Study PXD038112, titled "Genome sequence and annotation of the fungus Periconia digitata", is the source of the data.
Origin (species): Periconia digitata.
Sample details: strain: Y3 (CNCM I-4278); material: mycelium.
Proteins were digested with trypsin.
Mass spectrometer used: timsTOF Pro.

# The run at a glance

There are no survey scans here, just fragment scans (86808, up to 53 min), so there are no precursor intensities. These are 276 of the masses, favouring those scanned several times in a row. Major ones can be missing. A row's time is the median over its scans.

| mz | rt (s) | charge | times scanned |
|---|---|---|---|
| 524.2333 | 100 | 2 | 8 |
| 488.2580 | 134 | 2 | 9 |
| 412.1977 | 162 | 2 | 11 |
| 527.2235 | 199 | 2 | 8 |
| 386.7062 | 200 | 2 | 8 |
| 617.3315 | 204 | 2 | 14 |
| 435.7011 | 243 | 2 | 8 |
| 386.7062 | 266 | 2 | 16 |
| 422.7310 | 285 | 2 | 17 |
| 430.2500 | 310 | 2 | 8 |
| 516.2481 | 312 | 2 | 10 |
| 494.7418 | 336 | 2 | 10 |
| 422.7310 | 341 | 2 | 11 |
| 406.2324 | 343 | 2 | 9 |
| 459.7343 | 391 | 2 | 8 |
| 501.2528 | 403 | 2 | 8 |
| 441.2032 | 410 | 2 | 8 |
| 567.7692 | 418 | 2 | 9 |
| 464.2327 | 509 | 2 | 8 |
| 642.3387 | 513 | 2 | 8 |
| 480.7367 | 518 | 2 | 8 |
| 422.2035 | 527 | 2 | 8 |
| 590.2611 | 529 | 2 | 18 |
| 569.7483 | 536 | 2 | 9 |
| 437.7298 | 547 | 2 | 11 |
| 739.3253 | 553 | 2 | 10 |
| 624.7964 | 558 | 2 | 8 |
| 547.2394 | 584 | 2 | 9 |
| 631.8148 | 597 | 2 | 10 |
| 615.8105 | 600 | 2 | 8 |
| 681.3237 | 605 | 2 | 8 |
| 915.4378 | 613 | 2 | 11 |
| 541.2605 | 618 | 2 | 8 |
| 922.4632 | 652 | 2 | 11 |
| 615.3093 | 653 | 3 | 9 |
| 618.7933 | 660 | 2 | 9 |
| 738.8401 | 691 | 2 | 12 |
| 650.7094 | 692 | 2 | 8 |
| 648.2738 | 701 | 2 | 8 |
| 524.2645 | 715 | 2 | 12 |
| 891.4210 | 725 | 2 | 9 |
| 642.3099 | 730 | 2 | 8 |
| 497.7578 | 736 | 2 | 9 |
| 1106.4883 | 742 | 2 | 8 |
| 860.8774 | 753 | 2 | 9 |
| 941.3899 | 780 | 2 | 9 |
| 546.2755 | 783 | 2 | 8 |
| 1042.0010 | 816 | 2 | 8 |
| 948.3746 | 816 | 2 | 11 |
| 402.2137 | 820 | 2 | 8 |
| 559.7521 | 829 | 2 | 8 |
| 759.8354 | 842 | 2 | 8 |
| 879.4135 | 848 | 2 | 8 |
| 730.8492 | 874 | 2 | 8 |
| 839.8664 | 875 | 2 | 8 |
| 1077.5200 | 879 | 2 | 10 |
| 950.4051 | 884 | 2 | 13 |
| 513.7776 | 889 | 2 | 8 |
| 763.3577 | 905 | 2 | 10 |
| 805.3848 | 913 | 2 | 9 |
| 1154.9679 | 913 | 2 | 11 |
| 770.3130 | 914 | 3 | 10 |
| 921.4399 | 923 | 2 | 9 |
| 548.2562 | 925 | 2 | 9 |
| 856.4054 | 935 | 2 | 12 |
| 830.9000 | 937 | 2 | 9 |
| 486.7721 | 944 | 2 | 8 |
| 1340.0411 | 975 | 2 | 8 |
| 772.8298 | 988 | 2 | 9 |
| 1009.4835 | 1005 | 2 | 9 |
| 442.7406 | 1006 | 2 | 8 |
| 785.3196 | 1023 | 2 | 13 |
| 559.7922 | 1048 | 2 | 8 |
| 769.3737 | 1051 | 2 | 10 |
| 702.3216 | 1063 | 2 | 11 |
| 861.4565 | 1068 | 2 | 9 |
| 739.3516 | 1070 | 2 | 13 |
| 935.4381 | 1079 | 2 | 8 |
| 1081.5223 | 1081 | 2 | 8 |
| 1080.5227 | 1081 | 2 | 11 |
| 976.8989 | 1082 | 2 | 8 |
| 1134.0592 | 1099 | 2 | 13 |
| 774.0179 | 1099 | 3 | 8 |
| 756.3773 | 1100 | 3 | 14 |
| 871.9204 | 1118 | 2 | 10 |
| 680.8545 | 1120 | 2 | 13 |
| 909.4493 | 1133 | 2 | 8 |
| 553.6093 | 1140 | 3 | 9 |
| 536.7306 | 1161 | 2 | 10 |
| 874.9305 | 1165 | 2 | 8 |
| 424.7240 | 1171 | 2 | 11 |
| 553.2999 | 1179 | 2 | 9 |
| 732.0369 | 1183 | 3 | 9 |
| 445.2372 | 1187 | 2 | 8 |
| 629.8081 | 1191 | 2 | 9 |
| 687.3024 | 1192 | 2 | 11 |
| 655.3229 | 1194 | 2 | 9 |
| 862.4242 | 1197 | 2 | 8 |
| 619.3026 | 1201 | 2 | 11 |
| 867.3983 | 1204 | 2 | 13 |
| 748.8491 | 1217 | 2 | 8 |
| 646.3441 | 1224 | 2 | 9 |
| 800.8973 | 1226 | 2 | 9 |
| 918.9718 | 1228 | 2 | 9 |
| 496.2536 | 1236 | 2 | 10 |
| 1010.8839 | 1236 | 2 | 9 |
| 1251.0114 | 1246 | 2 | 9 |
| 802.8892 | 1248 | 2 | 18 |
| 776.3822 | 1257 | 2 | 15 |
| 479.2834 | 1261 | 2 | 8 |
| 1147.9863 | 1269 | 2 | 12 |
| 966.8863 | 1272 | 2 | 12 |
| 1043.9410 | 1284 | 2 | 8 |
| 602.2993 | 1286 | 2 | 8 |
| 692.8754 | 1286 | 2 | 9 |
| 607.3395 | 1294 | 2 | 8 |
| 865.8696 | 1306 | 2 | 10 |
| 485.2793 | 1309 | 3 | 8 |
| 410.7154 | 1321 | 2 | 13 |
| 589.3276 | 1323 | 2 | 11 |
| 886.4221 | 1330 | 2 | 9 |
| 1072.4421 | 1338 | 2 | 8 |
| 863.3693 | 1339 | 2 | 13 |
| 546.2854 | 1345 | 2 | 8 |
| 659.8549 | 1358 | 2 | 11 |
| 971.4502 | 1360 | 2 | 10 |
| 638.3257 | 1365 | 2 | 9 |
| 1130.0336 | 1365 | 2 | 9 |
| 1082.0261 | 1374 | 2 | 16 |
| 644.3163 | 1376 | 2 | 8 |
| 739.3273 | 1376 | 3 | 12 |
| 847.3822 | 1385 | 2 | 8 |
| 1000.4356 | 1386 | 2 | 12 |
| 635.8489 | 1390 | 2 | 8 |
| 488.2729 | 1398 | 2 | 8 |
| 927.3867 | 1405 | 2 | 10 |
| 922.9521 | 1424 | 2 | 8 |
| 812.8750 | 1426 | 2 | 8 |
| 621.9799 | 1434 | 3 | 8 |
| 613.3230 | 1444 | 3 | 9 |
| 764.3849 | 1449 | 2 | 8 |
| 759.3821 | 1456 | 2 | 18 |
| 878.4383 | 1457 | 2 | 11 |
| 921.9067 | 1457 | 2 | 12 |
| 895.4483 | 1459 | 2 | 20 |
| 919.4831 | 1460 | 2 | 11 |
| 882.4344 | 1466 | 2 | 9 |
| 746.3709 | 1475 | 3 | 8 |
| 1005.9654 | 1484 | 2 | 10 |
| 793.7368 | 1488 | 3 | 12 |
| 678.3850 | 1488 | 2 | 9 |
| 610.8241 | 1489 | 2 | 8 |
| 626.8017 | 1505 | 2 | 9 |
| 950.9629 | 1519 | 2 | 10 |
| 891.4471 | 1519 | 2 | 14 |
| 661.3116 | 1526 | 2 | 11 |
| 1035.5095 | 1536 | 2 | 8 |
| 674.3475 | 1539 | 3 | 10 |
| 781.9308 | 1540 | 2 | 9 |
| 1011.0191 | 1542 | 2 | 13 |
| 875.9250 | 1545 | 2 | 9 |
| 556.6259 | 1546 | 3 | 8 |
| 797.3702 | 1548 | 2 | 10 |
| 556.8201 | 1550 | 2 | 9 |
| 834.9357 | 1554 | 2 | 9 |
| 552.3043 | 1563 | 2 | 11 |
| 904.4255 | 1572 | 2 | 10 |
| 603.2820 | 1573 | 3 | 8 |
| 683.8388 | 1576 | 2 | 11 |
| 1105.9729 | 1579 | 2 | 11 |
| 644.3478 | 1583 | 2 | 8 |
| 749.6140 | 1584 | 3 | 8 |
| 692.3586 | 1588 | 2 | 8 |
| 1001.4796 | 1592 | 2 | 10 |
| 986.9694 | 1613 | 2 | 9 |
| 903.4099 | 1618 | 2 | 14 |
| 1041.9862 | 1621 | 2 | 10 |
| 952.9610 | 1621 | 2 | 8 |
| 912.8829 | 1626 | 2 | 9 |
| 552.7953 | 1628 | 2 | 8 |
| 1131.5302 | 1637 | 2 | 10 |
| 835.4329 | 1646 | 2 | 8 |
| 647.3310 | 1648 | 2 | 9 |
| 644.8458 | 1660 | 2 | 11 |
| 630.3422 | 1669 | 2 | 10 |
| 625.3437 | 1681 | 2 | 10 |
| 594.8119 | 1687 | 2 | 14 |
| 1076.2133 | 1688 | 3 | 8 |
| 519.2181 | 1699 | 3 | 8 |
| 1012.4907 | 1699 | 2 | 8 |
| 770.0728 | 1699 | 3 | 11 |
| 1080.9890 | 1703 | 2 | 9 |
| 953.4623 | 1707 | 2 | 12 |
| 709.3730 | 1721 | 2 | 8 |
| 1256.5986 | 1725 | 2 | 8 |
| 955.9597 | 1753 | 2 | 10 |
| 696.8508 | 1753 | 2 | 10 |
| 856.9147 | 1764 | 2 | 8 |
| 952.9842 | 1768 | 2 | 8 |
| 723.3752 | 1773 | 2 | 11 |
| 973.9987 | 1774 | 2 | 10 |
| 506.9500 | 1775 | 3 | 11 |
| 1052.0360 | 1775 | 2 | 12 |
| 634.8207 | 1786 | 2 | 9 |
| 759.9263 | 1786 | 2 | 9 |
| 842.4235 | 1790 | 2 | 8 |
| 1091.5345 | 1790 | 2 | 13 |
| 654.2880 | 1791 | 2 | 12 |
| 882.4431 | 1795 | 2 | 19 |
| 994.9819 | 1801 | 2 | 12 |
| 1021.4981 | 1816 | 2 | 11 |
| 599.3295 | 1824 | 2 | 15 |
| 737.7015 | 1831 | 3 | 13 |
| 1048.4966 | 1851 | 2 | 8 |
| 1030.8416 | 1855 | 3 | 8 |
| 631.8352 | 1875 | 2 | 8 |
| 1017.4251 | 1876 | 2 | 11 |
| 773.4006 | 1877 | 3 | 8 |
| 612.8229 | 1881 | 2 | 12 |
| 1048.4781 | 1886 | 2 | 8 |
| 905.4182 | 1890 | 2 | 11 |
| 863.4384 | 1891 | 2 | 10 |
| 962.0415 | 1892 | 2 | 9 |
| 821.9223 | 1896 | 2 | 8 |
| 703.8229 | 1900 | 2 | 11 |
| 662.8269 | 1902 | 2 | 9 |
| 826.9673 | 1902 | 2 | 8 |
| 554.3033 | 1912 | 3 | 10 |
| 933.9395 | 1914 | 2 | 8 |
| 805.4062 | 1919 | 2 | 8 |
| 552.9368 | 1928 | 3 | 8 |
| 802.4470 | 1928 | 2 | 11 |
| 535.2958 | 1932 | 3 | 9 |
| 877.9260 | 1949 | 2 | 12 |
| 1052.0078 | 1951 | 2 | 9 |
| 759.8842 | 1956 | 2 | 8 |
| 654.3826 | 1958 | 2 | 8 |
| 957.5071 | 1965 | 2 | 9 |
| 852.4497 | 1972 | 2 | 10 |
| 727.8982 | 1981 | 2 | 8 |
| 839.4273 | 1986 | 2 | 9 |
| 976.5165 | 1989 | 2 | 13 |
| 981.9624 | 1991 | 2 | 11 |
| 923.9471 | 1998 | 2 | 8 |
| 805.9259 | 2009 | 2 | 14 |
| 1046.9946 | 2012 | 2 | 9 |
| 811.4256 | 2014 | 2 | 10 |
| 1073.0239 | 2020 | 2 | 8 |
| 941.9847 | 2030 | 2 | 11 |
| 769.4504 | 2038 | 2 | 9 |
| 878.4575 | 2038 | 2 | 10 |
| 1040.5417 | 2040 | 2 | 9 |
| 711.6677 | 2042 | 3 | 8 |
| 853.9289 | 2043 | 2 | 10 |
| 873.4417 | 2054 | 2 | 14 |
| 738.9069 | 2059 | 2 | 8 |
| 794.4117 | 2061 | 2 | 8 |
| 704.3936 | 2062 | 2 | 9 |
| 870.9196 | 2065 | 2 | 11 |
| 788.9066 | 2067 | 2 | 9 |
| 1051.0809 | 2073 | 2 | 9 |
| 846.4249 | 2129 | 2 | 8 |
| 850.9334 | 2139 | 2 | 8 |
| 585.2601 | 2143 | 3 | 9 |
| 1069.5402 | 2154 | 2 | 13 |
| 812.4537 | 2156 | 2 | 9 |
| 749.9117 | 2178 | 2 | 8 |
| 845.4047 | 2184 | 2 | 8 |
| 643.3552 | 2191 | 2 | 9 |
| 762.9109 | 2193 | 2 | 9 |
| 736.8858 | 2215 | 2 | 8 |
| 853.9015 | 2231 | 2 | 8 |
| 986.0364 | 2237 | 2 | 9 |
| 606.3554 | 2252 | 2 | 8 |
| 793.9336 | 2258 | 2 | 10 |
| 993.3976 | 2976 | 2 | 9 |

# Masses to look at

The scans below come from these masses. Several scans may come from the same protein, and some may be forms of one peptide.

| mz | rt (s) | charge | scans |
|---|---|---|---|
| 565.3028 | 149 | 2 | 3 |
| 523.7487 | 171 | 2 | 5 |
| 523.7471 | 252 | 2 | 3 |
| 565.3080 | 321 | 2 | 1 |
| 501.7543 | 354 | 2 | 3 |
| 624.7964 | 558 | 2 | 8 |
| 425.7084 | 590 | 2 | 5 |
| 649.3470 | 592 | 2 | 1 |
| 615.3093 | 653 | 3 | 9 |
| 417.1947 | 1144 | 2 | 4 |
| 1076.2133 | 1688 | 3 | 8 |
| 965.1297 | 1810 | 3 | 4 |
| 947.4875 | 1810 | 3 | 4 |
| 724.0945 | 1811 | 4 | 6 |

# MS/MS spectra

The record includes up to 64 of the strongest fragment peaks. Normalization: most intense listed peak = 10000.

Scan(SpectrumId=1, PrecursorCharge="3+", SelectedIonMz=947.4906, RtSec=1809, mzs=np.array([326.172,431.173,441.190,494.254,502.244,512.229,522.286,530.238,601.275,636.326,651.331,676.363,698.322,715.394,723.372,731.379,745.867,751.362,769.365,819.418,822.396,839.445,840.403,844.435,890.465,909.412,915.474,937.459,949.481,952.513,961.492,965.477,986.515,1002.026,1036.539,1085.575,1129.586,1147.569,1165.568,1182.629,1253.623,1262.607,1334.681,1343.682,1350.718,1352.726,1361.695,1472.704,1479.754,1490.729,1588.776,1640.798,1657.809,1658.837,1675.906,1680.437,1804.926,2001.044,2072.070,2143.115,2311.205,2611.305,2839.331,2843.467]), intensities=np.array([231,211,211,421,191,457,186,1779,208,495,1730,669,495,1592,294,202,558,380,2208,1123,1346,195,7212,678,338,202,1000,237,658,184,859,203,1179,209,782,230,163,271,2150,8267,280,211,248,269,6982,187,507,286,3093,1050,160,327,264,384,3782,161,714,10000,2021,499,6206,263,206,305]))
First choice: VEETAPAAAPVEPVEPAPVAAEPATEAVK
Estimated confidence: 99%
Assigned peaks:
m/z 326.172: int. PVE
m/z 431.173: int. EETA
m/z 441.190: b4-H2O
m/z 502.244: a5
m/z 512.229: b5-H2O
m/z 522.286: int. PVEPV
m/z 530.238: b5
m/z 651.331: int. PVEPVE
m/z 698.322: b7
m/z 715.394: y7
m/z 731.379: y15-H2O²⁺
m/z 751.362: b8-H2O
m/z 769.365: b8
m/z 822.396: b9-H2O
m/z 840.403: b9
m/z 844.435: y8
m/z 915.474: y9
m/z 937.459: b10
m/z 986.515: y10
m/z 1036.539: b11
m/z 1085.575: y11
m/z 1147.569: b12-H2O
m/z 1165.568: b12
m/z 1182.629: y12
m/z 1262.607: b13
m/z 1343.682: b14-H2O
m/z 1350.718: y14
m/z 1361.695: b14
m/z 1472.704: b15-H2O
m/z 1479.754: y15
m/z 1490.729: b15
m/z 1640.798: b17-H2O
m/z 1658.837: b17
m/z 1804.926: y18
m/z 2001.044: y20
m/z 2072.070: y21
m/z 2143.115: y22
m/z 2311.205: y24

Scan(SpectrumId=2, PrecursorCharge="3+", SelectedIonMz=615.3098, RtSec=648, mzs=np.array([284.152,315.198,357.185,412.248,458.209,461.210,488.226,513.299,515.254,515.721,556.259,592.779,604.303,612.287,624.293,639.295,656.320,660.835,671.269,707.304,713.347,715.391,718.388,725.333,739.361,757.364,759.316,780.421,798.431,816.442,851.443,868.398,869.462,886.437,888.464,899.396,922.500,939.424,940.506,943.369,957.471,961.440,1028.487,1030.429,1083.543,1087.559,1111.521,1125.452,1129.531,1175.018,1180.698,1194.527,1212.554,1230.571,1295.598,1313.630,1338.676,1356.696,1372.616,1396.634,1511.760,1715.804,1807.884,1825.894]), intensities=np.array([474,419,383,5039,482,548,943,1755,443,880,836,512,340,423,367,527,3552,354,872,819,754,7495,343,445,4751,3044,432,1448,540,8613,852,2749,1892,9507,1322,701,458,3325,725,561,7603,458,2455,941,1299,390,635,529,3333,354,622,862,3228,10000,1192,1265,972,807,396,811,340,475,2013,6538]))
First choice: KEETPATEAATTTTPPAK
Estimated confidence: 99%
Assigned peaks:
m/z 315.198: y3
m/z 412.248: y4
m/z 488.226: b4
m/z 513.299: y5
m/z 556.259: b11-H2O²⁺
m/z 639.295: b6-NH3
m/z 656.320: b6
m/z 715.391: y7
m/z 739.361: b7-H2O
m/z 757.364: b7
m/z 798.431: y8-H2O
m/z 816.442: y8
m/z 868.398: b8-H2O
m/z 869.462: y9-H2O
m/z 939.424: b9-H2O
m/z 940.506: y10-H2O
m/z 1028.487: b10
m/z 1087.559: y11
m/z 1111.521: b11-H2O
m/z 1129.531: b11
m/z 1212.554: b12-H2O
m/z 1230.571: b12
m/z 1313.630: b13-H2O
m/z 1338.676: y14-H2O
m/z 1356.696: y14
m/z 1715.804: y17

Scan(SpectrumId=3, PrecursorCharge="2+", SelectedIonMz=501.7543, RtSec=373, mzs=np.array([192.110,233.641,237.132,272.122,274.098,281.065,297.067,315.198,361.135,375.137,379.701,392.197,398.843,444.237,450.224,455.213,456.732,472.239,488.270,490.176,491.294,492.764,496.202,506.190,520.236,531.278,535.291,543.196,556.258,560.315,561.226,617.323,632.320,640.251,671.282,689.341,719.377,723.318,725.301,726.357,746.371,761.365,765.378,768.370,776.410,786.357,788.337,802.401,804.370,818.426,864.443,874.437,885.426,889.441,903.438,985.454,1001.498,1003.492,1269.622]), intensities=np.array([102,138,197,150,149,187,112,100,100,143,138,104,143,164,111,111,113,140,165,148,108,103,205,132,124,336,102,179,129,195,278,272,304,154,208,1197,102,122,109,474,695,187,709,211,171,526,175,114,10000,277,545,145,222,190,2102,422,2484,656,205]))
First choice: VVDGTSEAPK
Estimated confidence: 99%
Assigned peaks:
m/z 272.122: int. VDG
m/z 315.198: y3
m/z 361.135: int. DGTS
m/z 444.237: y4
m/z 472.239: b5
m/z 531.278: y5
m/z 632.320: y6
m/z 689.341: y7
m/z 786.357: y8-H2O
m/z 804.370: y8
m/z 885.426: y9-H2O
m/z 903.438: y9

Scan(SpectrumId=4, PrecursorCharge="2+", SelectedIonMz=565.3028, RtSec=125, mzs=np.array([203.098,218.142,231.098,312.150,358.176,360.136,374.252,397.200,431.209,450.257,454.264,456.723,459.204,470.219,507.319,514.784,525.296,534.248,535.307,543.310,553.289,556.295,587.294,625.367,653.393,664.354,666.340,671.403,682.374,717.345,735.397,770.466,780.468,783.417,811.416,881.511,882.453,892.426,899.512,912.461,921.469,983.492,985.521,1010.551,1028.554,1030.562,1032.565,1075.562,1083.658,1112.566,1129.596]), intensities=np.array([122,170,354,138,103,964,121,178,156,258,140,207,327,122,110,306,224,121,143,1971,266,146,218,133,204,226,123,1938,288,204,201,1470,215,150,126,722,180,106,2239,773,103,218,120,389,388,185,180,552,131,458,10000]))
First choice: TEEVKPVEAK
Estimated confidence: 99%
Assigned peaks:
m/z 203.098: a2
m/z 231.098: b2
m/z 360.136: b3
m/z 431.209: a4
m/z 450.257: y8²⁺
m/z 454.264: int. EVKP
m/z 459.204: b4
m/z 514.784: y9²⁺
m/z 525.296: y5-H2O
m/z 543.310: y5
m/z 556.295: p-H2O²⁺
m/z 587.294: b5
m/z 653.393: y6-H2O
m/z 666.340: b6-H2O
m/z 671.403: y6
m/z 770.466: y7
m/z 783.417: b7
m/z 881.511: y8-H2O
m/z 899.512: y8
m/z 912.461: b8
m/z 983.492: b9
m/z 1010.551: y9-H2O
m/z 1028.554: y9
m/z 1129.596: p

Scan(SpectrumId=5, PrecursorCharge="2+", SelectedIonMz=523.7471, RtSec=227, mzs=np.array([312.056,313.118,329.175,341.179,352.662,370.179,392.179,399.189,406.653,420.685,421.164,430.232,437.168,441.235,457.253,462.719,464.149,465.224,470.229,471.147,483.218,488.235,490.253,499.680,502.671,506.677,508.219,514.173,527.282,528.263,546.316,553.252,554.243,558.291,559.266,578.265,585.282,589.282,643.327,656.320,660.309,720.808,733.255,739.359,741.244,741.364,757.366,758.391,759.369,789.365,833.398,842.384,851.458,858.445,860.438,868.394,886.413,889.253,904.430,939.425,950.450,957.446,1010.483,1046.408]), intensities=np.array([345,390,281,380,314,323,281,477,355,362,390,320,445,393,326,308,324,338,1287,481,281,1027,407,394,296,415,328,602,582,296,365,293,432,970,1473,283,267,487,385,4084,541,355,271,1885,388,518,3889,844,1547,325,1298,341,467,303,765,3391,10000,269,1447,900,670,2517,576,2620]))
Against scan 2, the neutral mass is about 797.43 Da lighter. Shared peaks include scan 2's b4, b6 and b7. Shifted by that mass: that scan's y14 to 559.266 (y6 here).
First choice: KEETPATEAA
Estimated confidence: 99%
Assigned peaks:
m/z 370.179: b7-H2O²⁺
m/z 470.229: b4-H2O
m/z 488.235: b4
m/z 559.266: y6
m/z 585.282: b5
m/z 656.320: b6
m/z 660.309: y7
m/z 739.359: b7-H2O
m/z 757.366: b7
m/z 789.365: y8
m/z 868.394: b8-H2O
m/z 886.413: b8
m/z 939.425: b9-H2O
m/z 957.446: b9

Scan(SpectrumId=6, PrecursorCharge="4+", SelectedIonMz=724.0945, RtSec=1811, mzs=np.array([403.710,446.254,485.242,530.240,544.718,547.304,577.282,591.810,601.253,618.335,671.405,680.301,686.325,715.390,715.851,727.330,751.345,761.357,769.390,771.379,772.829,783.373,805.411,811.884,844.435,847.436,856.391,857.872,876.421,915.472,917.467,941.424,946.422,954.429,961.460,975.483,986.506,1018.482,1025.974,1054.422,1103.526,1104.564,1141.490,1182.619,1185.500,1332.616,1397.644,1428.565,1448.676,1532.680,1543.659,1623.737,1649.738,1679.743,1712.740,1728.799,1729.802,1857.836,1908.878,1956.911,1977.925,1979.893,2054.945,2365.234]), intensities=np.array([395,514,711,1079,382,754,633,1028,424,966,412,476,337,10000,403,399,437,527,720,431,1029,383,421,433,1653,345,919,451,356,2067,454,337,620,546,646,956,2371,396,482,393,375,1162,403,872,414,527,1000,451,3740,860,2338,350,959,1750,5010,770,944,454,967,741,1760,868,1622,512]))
Against scan 1, this peptide measures about 52.90 Da heavier. The peaks in common include scan 1's b5, y7, y8, y9, y10 and y12. Shifted by that mass: scan 1's b15 to 1543.659, y15 to 1532.680, y18 to 1857.836.
First choice: VEETAPAAAPVEPVEPAPVAAEPATEAVK, carrying an iron(III) ion in place of three protons (+52.911 Da) at an undetermined site
Estimated confidence: 90%
Assigned peaks:
m/z 446.254: y4
m/z 485.242: y10-NH3²⁺
m/z 530.240: b5
m/z 547.304: y5
m/z 591.810: y12²⁺
m/z 618.335: y6
m/z 715.390: y7
m/z 751.345: b8-H2O
m/z 844.435: y8
m/z 856.391: y17-NH3²⁺
m/z 915.472: y9
m/z 986.506: y10
m/z 1018.482: y20-H2O²⁺
m/z 1182.619: y12
m/z 1397.644: y28²⁺
m/z 1532.680: y15
m/z 1543.659: b15
m/z 1728.799: y17
m/z 1729.802: y17 13C
m/z 1857.836: y18
m/z 1956.911: y19

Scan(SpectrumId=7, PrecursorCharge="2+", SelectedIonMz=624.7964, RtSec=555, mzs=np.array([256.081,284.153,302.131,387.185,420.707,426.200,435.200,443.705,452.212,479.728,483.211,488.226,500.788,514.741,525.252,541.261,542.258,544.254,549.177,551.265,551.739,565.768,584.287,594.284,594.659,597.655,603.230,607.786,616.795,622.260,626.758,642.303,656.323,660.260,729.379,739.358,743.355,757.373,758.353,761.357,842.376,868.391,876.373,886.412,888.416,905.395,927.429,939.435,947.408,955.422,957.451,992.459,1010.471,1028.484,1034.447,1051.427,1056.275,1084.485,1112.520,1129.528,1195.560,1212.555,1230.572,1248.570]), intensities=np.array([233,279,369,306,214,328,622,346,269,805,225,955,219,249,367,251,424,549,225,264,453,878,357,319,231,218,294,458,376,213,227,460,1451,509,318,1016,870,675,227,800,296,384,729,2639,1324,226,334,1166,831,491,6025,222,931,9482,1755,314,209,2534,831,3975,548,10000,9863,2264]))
Compared with scan 5, this peptide measures about 202.10 Da heavier. Shared peaks include that scan's b4, b6, b7, b8 and b9. Shifted by that mass: scan 5's y6 to 761.357 (y8 here).
First choice: KEETPATEAATT
Estimated confidence: 99%
Assigned peaks:
m/z 302.131: int. ATE
m/z 387.185: b3
m/z 435.200: b8-NH3²⁺
m/z 443.705: b8²⁺
m/z 488.226: b4
m/z 514.741: b10²⁺
m/z 541.261: int. PATEAA
m/z 656.323: b6
m/z 739.358: b7-H2O
m/z 743.355: y8-H2O
m/z 757.373: b7
m/z 761.357: y8
m/z 868.391: b8-H2O
m/z 886.412: b8
m/z 939.435: b9-H2O
m/z 957.451: b9
m/z 1010.471: b10-H2O
m/z 1028.484: b10
m/z 1112.520: b11-NH3
m/z 1129.528: b11

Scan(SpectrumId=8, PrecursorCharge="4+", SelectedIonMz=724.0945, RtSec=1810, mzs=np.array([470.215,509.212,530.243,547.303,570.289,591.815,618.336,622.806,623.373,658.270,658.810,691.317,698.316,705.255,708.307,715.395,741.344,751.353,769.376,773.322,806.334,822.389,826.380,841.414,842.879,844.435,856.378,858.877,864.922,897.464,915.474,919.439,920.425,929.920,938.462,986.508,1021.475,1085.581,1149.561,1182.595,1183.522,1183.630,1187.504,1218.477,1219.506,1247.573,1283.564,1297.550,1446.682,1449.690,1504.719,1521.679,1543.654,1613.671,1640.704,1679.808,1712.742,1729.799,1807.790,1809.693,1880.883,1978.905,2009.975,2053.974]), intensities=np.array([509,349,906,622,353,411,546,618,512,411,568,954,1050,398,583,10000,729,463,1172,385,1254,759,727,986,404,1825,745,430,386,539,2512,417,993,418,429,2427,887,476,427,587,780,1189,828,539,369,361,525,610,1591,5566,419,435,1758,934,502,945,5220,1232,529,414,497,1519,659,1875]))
The same precursor as scan 6 and at about the same time. A modification may sit on another residue here, which would move the fragments between the two sites. Shared peaks include scan 6's b15, y5, y6, y7, y8, y9, y10 and y12²⁺.
First choice: VEETAPAAAPVEPVEPAPVAAEPATEAVK, carrying an iron(III) ion in place of three protons (+52.911 Da) at an undetermined site
Estimated confidence: 90%
Assigned peaks:
m/z 530.243: b5
m/z 547.303: y5
m/z 591.815: y12²⁺
m/z 618.336: y6
m/z 715.395: y7
m/z 751.353: b8-H2O
m/z 769.376: b8
m/z 822.389: b9-H2O
m/z 844.435: y8
m/z 897.464: y9-H2O
m/z 915.474: y9
m/z 919.439: b10-H2O
m/z 920.425: y18-H2O²⁺
m/z 986.508: y10
m/z 1085.581: y11
m/z 1218.477: b12
m/z 1297.550: b13-H2O
m/z 1543.654: b15
m/z 1640.704: b16
m/z 1978.905: b20
m/z 2053.974: y20

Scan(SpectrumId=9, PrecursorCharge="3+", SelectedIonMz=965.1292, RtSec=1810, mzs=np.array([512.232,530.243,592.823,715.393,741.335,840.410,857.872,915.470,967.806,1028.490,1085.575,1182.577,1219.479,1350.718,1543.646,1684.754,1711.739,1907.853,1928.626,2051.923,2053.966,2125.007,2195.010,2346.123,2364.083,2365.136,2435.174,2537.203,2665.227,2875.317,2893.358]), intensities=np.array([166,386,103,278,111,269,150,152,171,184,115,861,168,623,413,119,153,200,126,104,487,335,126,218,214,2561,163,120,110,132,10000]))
First choice: VEETAPAAAPVEPVEPAPVAAEPATEAVK with an iron(III) ion in place of three protons (+52.911 Da) (unlocalised)
Estimated confidence: 40%
Assigned peaks:
m/z 512.232: b5-H2O
m/z 530.243: b5
m/z 715.393: y7
m/z 840.410: b9
m/z 915.470: y9
m/z 1085.575: y11
m/z 1182.577: y24²⁺
m/z 1350.718: y14
m/z 1543.646: b15
m/z 1711.739: b17
m/z 1907.853: b19
m/z 2053.966: y20
m/z 2125.007: y21
m/z 2346.123: y24-H2O
m/z 2364.083: y24
m/z 2435.174: y25
m/z 2665.227: y27
m/z 2893.358: p

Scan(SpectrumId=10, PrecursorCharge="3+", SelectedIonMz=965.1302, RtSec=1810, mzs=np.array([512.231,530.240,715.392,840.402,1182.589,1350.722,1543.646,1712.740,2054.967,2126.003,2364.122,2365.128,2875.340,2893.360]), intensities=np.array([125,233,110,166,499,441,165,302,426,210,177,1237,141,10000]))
First choice: VEETAPAAAPVEPVEPAPVAAEPATEAVK with an iron(III) ion in place of three protons (+52.911 Da); the site is not settled
Estimated confidence: 40%
Assigned peaks:
m/z 512.231: b5-H2O
m/z 530.240: b5
m/z 715.392: y7
m/z 840.402: b9
m/z 1182.589: y24²⁺
m/z 1350.722: y14
m/z 1543.646: b15
m/z 2364.122: y24
m/z 2893.360: p

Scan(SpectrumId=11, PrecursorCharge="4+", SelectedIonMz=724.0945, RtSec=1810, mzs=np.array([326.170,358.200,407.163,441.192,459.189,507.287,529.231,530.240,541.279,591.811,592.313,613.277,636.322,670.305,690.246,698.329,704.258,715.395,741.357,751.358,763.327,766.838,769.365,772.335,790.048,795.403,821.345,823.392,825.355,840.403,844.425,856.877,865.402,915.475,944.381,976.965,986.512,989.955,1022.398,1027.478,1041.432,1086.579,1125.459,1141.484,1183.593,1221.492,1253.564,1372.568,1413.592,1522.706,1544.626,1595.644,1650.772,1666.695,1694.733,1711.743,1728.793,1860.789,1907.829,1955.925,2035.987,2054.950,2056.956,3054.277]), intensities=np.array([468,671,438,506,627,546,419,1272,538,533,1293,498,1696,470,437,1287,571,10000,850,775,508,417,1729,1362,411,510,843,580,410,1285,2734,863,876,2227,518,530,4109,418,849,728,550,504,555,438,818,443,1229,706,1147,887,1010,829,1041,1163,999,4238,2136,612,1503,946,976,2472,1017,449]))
First choice: VEETAPAAAPVEPVEPAPVAAEPATEAVK plus an iron(III) ion in place of three protons (+52.911 Da), site not determined
Estimated confidence: 40%
Assigned peaks:
m/z 326.170: int. PVE
m/z 358.200: y7²⁺
m/z 441.192: b4-H2O
m/z 507.287: int. PAAAPV
m/z 530.240: b5
m/z 591.811: y12²⁺
m/z 698.329: b7
m/z 715.395: y7
m/z 751.358: b8-H2O
m/z 766.838: y15²⁺
m/z 769.365: b8
m/z 840.403: b9
m/z 844.425: y8
m/z 915.475: y9
m/z 986.512: y10
m/z 1027.478: y20²⁺
m/z 1711.743: b17
m/z 1728.793: y17
m/z 1907.829: b19

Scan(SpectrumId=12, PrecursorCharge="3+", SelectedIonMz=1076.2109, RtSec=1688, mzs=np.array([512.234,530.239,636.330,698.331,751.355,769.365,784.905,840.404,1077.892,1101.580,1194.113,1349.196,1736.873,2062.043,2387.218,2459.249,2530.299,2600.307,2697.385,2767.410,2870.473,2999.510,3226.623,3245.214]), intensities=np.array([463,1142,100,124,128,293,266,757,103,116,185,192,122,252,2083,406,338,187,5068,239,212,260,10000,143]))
Relative to scan 1, the neutral mass is about 386.16 Da heavier. Shared peaks include that scan's b5, b7, b8 and b9. Moved by the same mass: scan 1's y14 to 1736.873 (y17 here), y20 to 2387.218 (y23 here), y24 to 2697.385 (y27 here).
First choice: VEETAPAAAPVEPVEPAPVAAEPATEAVKEEK
Estimated confidence: 90%
Assigned peaks:
m/z 512.234: b5-H2O
m/z 530.239: b5
m/z 698.331: b7
m/z 751.355: b8-H2O
m/z 769.365: b8
m/z 784.905: y15²⁺
m/z 840.404: b9
m/z 1101.580: y10
m/z 1194.113: y23²⁺
m/z 1349.196: y27²⁺
m/z 1736.873: y17
m/z 2062.043: y20
m/z 2387.218: y23
m/z 2600.307: y26
m/z 2697.385: y27
m/z 3226.623: p

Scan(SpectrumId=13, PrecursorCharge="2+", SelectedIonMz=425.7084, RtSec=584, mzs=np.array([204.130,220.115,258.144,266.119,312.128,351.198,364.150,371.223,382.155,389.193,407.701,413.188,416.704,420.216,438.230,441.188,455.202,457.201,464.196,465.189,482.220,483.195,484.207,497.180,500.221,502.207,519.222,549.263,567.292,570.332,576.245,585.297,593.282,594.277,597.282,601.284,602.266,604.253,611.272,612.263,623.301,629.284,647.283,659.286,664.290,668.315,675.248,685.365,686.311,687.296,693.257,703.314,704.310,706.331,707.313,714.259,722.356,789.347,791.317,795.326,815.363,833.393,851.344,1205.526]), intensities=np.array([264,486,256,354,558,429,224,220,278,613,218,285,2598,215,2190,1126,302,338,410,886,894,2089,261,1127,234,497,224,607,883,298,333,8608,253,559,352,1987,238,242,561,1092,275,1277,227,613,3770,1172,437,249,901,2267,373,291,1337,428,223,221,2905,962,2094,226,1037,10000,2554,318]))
First choice: QHFSFGK
Estimated confidence: 99%
Assigned peaks:
m/z 204.130: y2
m/z 266.119: b2
m/z 351.198: y3
m/z 413.188: b3
m/z 416.704: p-H2O²⁺
m/z 420.216: y4-H2O
m/z 438.230: y4
m/z 483.195: b4-NH3
m/z 500.221: b4
m/z 567.292: y5-H2O
m/z 585.297: y5
m/z 629.284: b5-H2O
m/z 647.283: b5
m/z 704.310: b6
m/z 722.356: y6

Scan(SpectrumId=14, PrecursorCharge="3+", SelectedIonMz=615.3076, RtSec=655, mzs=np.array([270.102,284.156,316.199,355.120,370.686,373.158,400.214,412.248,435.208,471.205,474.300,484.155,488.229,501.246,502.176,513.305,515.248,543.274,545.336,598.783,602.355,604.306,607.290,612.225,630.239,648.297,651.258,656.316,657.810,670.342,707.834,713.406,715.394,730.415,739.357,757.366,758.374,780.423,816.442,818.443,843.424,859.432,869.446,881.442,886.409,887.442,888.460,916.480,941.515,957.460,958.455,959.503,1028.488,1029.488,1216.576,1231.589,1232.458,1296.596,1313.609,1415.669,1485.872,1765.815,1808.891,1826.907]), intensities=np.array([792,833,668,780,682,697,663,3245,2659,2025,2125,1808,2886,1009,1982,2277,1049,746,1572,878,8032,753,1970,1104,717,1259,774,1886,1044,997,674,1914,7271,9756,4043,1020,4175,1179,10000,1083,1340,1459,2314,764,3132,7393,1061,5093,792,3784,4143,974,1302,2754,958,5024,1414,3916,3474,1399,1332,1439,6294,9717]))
The same precursor as scan 2 and at about the same time. The peaks in common include that scan's b4, b6, b7, b10, y4, y5, y7 and y8.
First choice: KEETPATEAATTTTPPAK
Estimated confidence: 99%
Assigned peaks:
m/z 400.214: y8-NH3²⁺
m/z 412.248: y4
m/z 471.205: b4-NH3
m/z 488.229: b4
m/z 513.305: y5
m/z 607.290: b12-NH3²⁺
m/z 656.316: b6
m/z 657.810: b13-NH3²⁺
m/z 670.342: y14-NH3²⁺
m/z 707.834: b14-H2O²⁺
m/z 715.394: y7
m/z 739.357: b7-H2O
m/z 757.366: b7
m/z 816.442: y8
m/z 886.409: b8
m/z 957.460: b9
m/z 958.455: b9 13C
m/z 1028.488: b10
m/z 1313.609: b13-H2O
m/z 1415.669: b14-NH3

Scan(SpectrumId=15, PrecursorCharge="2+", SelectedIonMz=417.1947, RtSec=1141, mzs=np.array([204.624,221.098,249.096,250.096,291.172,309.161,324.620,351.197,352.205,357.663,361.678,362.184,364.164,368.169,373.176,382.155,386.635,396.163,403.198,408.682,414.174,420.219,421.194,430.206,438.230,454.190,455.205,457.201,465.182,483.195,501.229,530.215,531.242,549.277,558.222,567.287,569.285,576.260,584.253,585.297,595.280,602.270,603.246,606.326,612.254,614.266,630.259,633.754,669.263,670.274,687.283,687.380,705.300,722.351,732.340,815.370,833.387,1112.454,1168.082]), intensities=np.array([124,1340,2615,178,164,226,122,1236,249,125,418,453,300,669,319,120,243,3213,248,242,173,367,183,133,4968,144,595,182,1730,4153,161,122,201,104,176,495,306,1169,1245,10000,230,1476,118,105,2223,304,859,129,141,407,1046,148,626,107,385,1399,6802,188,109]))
Against scan 13, this peptide measures about 17.03 Da lighter. Shared peaks include scan 13's y3, y4, y5 and y6. Shifted by that mass: that scan's b2 to 249.096, b3 to 396.163, b4 to 483.195, b5 to 630.259, b6 to 687.283.
First choice: (-17.03)-QHFSFGK
Estimated confidence: 99%
Assigned peaks:
m/z 221.098: a2
m/z 249.096: b2
m/z 351.197: y3
m/z 361.678: y6²⁺
m/z 368.169: a3
m/z 396.163: b3
m/z 408.682: p-NH3²⁺
m/z 420.219: y4-H2O
m/z 438.230: y4
m/z 465.182: b4-H2O
m/z 483.195: b4
m/z 567.287: y5-H2O
m/z 585.297: y5
m/z 602.270: a5
m/z 612.254: b5-H2O
m/z 630.259: b5
m/z 669.263: b6-H2O
m/z 687.283: b6
m/z 722.351: y6
m/z 833.387: p

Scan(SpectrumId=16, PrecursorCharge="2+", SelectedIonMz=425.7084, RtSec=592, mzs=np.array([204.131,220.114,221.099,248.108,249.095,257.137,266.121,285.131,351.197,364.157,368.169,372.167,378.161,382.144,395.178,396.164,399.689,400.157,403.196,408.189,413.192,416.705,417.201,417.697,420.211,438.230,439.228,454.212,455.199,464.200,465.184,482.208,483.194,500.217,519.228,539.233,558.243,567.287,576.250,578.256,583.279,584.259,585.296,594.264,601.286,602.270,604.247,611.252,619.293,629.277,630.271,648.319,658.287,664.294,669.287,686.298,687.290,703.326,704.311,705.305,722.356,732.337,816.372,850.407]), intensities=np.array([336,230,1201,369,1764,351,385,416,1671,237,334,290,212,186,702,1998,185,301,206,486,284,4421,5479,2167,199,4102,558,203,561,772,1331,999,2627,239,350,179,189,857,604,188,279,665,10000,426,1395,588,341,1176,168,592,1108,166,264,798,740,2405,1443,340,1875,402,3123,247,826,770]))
The same precursor as scan 13 and at about the same time. Recurring here: scan 13's b3, b4, b6, y2, y3, y4, y5 and y6.
First choice: QHFSFGK
Estimated confidence: 99%
Assigned peaks:
m/z 204.131: y2
m/z 248.108: b2-H2O
m/z 249.095: b2-NH3
m/z 257.137: int. HF-CO
m/z 266.121: b2
m/z 285.131: int. HF
m/z 351.197: y3
m/z 395.178: b3-H2O
m/z 396.164: b3-NH3
m/z 413.192: b3
m/z 416.705: p-H2O²⁺
m/z 417.201: p-NH3²⁺
m/z 420.211: y4-H2O
m/z 438.230: y4
m/z 482.208: b4-H2O
m/z 483.194: b4-NH3
m/z 500.217: b4
m/z 519.228: int. HFSF
m/z 567.287: y5-H2O
m/z 585.296: y5
m/z 629.277: b5-H2O
m/z 630.271: b5-NH3
m/z 686.298: b6-H2O
m/z 687.290: b6-NH3
m/z 704.311: b6
m/z 722.356: y6
m/z 850.407: p

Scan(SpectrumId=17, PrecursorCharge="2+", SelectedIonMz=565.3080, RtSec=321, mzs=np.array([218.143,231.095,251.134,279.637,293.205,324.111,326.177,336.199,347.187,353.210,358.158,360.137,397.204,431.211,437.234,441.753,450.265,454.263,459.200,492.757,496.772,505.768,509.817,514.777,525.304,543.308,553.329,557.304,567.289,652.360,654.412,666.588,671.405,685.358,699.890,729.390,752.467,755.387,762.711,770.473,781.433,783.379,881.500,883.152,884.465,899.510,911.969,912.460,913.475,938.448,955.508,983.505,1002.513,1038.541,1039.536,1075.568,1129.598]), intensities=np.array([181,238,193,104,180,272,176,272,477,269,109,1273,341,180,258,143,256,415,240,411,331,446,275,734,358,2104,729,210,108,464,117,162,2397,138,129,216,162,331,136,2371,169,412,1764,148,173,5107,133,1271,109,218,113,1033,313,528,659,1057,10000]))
Same precursor as scan 4, but 3 min later. Recurring here: that scan's b8, b9, y5, y6, y7, y8, y8²⁺ and y9²⁺.
First choice: TEEVKPVEAK
Estimated confidence: 99%
Assigned peaks:
m/z 231.095: b2
m/z 336.199: y6²⁺
m/z 347.187: y3
m/z 358.158: int. EEV
m/z 360.137: b3
m/z 397.204: int. PVEA
m/z 431.211: a4
m/z 441.753: y8-NH3²⁺
m/z 450.265: y8²⁺
m/z 454.263: int. EVKP
m/z 459.200: b4
m/z 505.768: y9-H2O²⁺
m/z 514.777: y9²⁺
m/z 525.304: y5-H2O
m/z 543.308: y5
m/z 671.405: y6
m/z 752.467: y7-H2O
m/z 770.473: y7
m/z 881.500: y8-H2O
m/z 884.465: a8
m/z 899.510: y8
m/z 912.460: b8
m/z 983.505: b9
m/z 1129.598: p

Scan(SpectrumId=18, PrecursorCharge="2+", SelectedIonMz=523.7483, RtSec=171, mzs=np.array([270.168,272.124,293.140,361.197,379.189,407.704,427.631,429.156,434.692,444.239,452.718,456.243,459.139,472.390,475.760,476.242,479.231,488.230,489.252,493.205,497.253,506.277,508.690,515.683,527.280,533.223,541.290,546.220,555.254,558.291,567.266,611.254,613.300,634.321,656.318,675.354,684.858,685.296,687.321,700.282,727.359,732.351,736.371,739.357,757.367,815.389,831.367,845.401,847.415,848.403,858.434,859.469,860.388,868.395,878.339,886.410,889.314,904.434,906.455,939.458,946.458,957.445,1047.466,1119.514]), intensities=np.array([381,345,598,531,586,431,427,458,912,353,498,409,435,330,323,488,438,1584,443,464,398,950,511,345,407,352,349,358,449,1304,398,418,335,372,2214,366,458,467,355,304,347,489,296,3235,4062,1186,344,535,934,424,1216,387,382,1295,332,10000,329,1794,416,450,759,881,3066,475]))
Same precursor as scan 5. The peaks in common include that scan's b4, b6, b7, b8 and b9.
First choice: KEETPATEAA
Estimated confidence: 95%
Assigned peaks:
m/z 272.124: y3-H2O
m/z 293.140: b5²⁺
m/z 379.189: b7²⁺
m/z 479.231: b9²⁺
m/z 488.230: b4
m/z 567.266: b5-H2O
m/z 656.318: b6
m/z 739.357: b7-H2O
m/z 757.367: b7
m/z 868.395: b8-H2O
m/z 886.410: b8
m/z 957.445: b9

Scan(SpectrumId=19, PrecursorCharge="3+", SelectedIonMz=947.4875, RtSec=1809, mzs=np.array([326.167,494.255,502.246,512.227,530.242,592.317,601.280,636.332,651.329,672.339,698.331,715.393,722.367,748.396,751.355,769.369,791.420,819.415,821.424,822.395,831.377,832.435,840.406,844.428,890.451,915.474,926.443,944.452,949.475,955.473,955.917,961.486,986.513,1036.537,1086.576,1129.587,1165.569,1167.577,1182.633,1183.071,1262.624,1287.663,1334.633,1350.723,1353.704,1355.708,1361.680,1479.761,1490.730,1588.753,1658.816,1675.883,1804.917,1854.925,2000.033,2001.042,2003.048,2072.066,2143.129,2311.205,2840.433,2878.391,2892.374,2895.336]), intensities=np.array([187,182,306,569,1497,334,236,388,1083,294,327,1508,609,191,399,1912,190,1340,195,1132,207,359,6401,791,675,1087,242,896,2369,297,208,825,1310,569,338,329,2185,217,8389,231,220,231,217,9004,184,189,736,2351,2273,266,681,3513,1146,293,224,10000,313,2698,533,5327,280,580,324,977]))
The same precursor as scan 1 and at about the same time. Shared peaks include scan 1's y12, y14, y15, y18, y20, y21, y22 and y24.
First choice: VEETAPAAAPVEPVEPAPVAAEPATEAVK
Estimated confidence: 99%
Assigned peaks:
m/z 326.167: int. PVE
m/z 494.255: int. PVEPA
m/z 502.246: a5
m/z 512.227: b5-H2O
m/z 530.242: b5
m/z 651.329: int. PVEPVE
m/z 698.331: b7
m/z 715.393: y7
m/z 751.355: b8-H2O
m/z 769.369: b8
m/z 822.395: b9-H2O
m/z 840.406: b9
m/z 844.428: y8
m/z 915.474: y9
m/z 986.513: y10
m/z 1036.537: b11
m/z 1165.569: b12
m/z 1182.633: y12
m/z 1262.624: b13
m/z 1350.723: y14
m/z 1361.680: b14
m/z 1479.761: y15
m/z 1490.730: b15
m/z 1658.816: b17
m/z 1675.883: y17
m/z 1804.917: y18
m/z 1854.925: b19
m/z 2001.042: y20
m/z 2072.066: y21
m/z 2143.129: y22
m/z 2311.205: y24
m/z 2840.433: p

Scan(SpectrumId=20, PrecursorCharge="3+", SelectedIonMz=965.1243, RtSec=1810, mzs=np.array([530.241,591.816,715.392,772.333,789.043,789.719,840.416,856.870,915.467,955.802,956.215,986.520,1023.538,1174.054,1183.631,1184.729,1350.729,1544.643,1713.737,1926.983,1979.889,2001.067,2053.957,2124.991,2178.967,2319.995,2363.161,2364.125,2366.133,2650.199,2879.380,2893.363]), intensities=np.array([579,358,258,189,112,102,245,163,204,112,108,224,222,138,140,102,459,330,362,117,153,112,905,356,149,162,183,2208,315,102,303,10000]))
First choice: VEETAPAAAPVEPVEPAPVAAEPATEAVK + an iron(III) ion in place of three protons (+52.911 Da) (site open)
Estimated confidence: 40%
Assigned peaks:
m/z 530.241: b5
m/z 591.816: y12²⁺
m/z 715.392: y7
m/z 840.416: b9
m/z 915.467: y9
m/z 986.520: y10
m/z 1174.054: y24-NH3²⁺
m/z 1350.729: y14
m/z 2053.957: y20
m/z 2124.991: y21
m/z 2178.967: b22
m/z 2364.125: y24
m/z 2893.363: p

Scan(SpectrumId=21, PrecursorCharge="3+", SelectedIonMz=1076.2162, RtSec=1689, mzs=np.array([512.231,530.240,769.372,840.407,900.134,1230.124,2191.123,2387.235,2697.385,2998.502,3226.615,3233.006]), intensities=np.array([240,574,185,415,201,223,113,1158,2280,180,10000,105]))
The same precursor as scan 12 and at about the same time. Recurring here: that scan's b5, b8, b9, y23 and y27.
First choice: VEETAPAAAPVEPVEPAPVAAEPATEAVKEEK
Estimated confidence: 60%
Assigned peaks:
m/z 512.231: b5-H2O
m/z 530.240: b5
m/z 769.372: b8
m/z 840.407: b9
m/z 2191.123: y21
m/z 2387.235: y23
m/z 2697.385: y27
m/z 2998.502: y30
m/z 3226.615: p

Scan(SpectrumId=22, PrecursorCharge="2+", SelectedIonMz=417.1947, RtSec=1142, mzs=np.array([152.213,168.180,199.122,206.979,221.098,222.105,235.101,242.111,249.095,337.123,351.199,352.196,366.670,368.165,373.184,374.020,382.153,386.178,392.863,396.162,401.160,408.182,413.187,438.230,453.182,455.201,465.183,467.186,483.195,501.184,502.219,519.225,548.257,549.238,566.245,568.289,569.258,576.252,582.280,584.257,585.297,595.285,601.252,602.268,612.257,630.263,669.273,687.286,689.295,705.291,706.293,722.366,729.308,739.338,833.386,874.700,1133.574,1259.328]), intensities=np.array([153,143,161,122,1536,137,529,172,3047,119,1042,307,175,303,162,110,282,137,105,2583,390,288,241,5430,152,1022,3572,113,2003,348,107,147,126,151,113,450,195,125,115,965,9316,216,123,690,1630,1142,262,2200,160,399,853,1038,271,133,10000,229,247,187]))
The same precursor as scan 15 and at about the same time. Recurring here: that scan's b3, b4, b5, b6, y3, y4, y5 and y6.
First choice: (-17.03)-QHFSFGK
Estimated confidence: 99%
Assigned peaks:
m/z 221.098: a2
m/z 249.095: b2
m/z 351.199: y3
m/z 368.165: a3
m/z 396.162: b3
m/z 438.230: y4
m/z 455.201: a4
m/z 465.183: b4-H2O
m/z 483.195: b4
m/z 585.297: y5
m/z 602.268: a5
m/z 612.257: b5-H2O
m/z 630.263: b5
m/z 669.273: b6-H2O
m/z 687.286: b6
m/z 722.366: y6
m/z 833.386: p

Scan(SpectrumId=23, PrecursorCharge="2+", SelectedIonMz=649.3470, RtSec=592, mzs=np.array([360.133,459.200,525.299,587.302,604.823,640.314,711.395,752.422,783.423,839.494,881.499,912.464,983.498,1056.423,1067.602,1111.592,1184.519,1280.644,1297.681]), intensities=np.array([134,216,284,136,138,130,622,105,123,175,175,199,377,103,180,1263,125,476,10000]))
Relative to scan 17, the neutral mass is about 168.08 Da heavier. Recurring here: that scan's b3, b4, b8 and b9. Shifted by that mass: scan 17's y5 to 711.395 (y7 here), y6 to 839.494 (y8 here), y8 to 1067.602 (y10 here).
First choice: TEEVKPVEAKPA
Estimated confidence: 99%
Assigned peaks:
m/z 360.133: b3
m/z 459.200: b4
m/z 525.299: y10-H2O²⁺
m/z 587.302: b5
m/z 604.823: b11²⁺
m/z 711.395: y7
m/z 783.423: b7
m/z 839.494: y8
m/z 912.464: b8
m/z 983.498: b9
m/z 1067.602: y10
m/z 1111.592: b10

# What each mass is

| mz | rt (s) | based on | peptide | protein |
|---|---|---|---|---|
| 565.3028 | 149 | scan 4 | TEEVKPVEAK | PH domain-containing protein (A0A9W4U303) |
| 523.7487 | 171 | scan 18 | KEETPATEAA | PH domain-containing protein (A0A9W4U303) |
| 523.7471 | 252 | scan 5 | KEETPATEAA | PH domain-containing protein (A0A9W4U303) |
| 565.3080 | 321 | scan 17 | TEEVKPVEAK | PH domain-containing protein (A0A9W4U303) |
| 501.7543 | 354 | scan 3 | VVDGTSEAPK | PH domain-containing protein (A0A9W4U303) |
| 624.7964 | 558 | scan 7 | KEETPATEAATT | PH domain-containing protein (A0A9W4U303) |
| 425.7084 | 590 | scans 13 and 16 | QHFSFGK | PH domain-containing protein (A0A9W4U303) |
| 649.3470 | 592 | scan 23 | TEEVKPVEAKPA | PH domain-containing protein (A0A9W4U303) |
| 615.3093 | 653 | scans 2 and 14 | KEETPATEAATTTTPPAK | PH domain-containing protein (A0A9W4U303) |
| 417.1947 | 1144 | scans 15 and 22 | (-17.03)-QHFSFGK | PH domain-containing protein (A0A9W4U303) |
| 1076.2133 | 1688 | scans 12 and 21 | VEETAPAAAPVEPVEPAPVAAEPATEAVKEEK | PH domain-containing protein (A0A9W4U303) |
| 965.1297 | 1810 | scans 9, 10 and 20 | VEETAPAAAPVEPVEPAPVAAEPATEAVK + an iron(III) ion in place of three protons (+52.911 Da) (site open) (only a guess) | PH domain-containing protein (A0A9W4U303), if the peptide is right |
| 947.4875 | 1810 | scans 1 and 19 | VEETAPAAAPVEPVEPAPVAAEPATEAVK | PH domain-containing protein (A0A9W4U303) |
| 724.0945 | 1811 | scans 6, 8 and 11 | VEETAPAAAPVEPVEPAPVAAEPATEAVK, carrying an iron(III) ion in place of three protons (+52.911 Da) at an undetermined site | PH domain-containing protein (A0A9W4U303) |

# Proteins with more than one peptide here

- Scans 1, 2, 3, 4, 5, 6, 7, 8, 12, 13, 14, 15, 16, 17, 18, 19, 22 and 23: 9 peptides of PH domain-containing protein (PDIGIT_LOCUS1095, A0A9W4U303). These scans cover residues 456-477, 487-493 and 522-571 of its 684 residues. Scans 9, 10, 11, 20 and 21 may belong here too.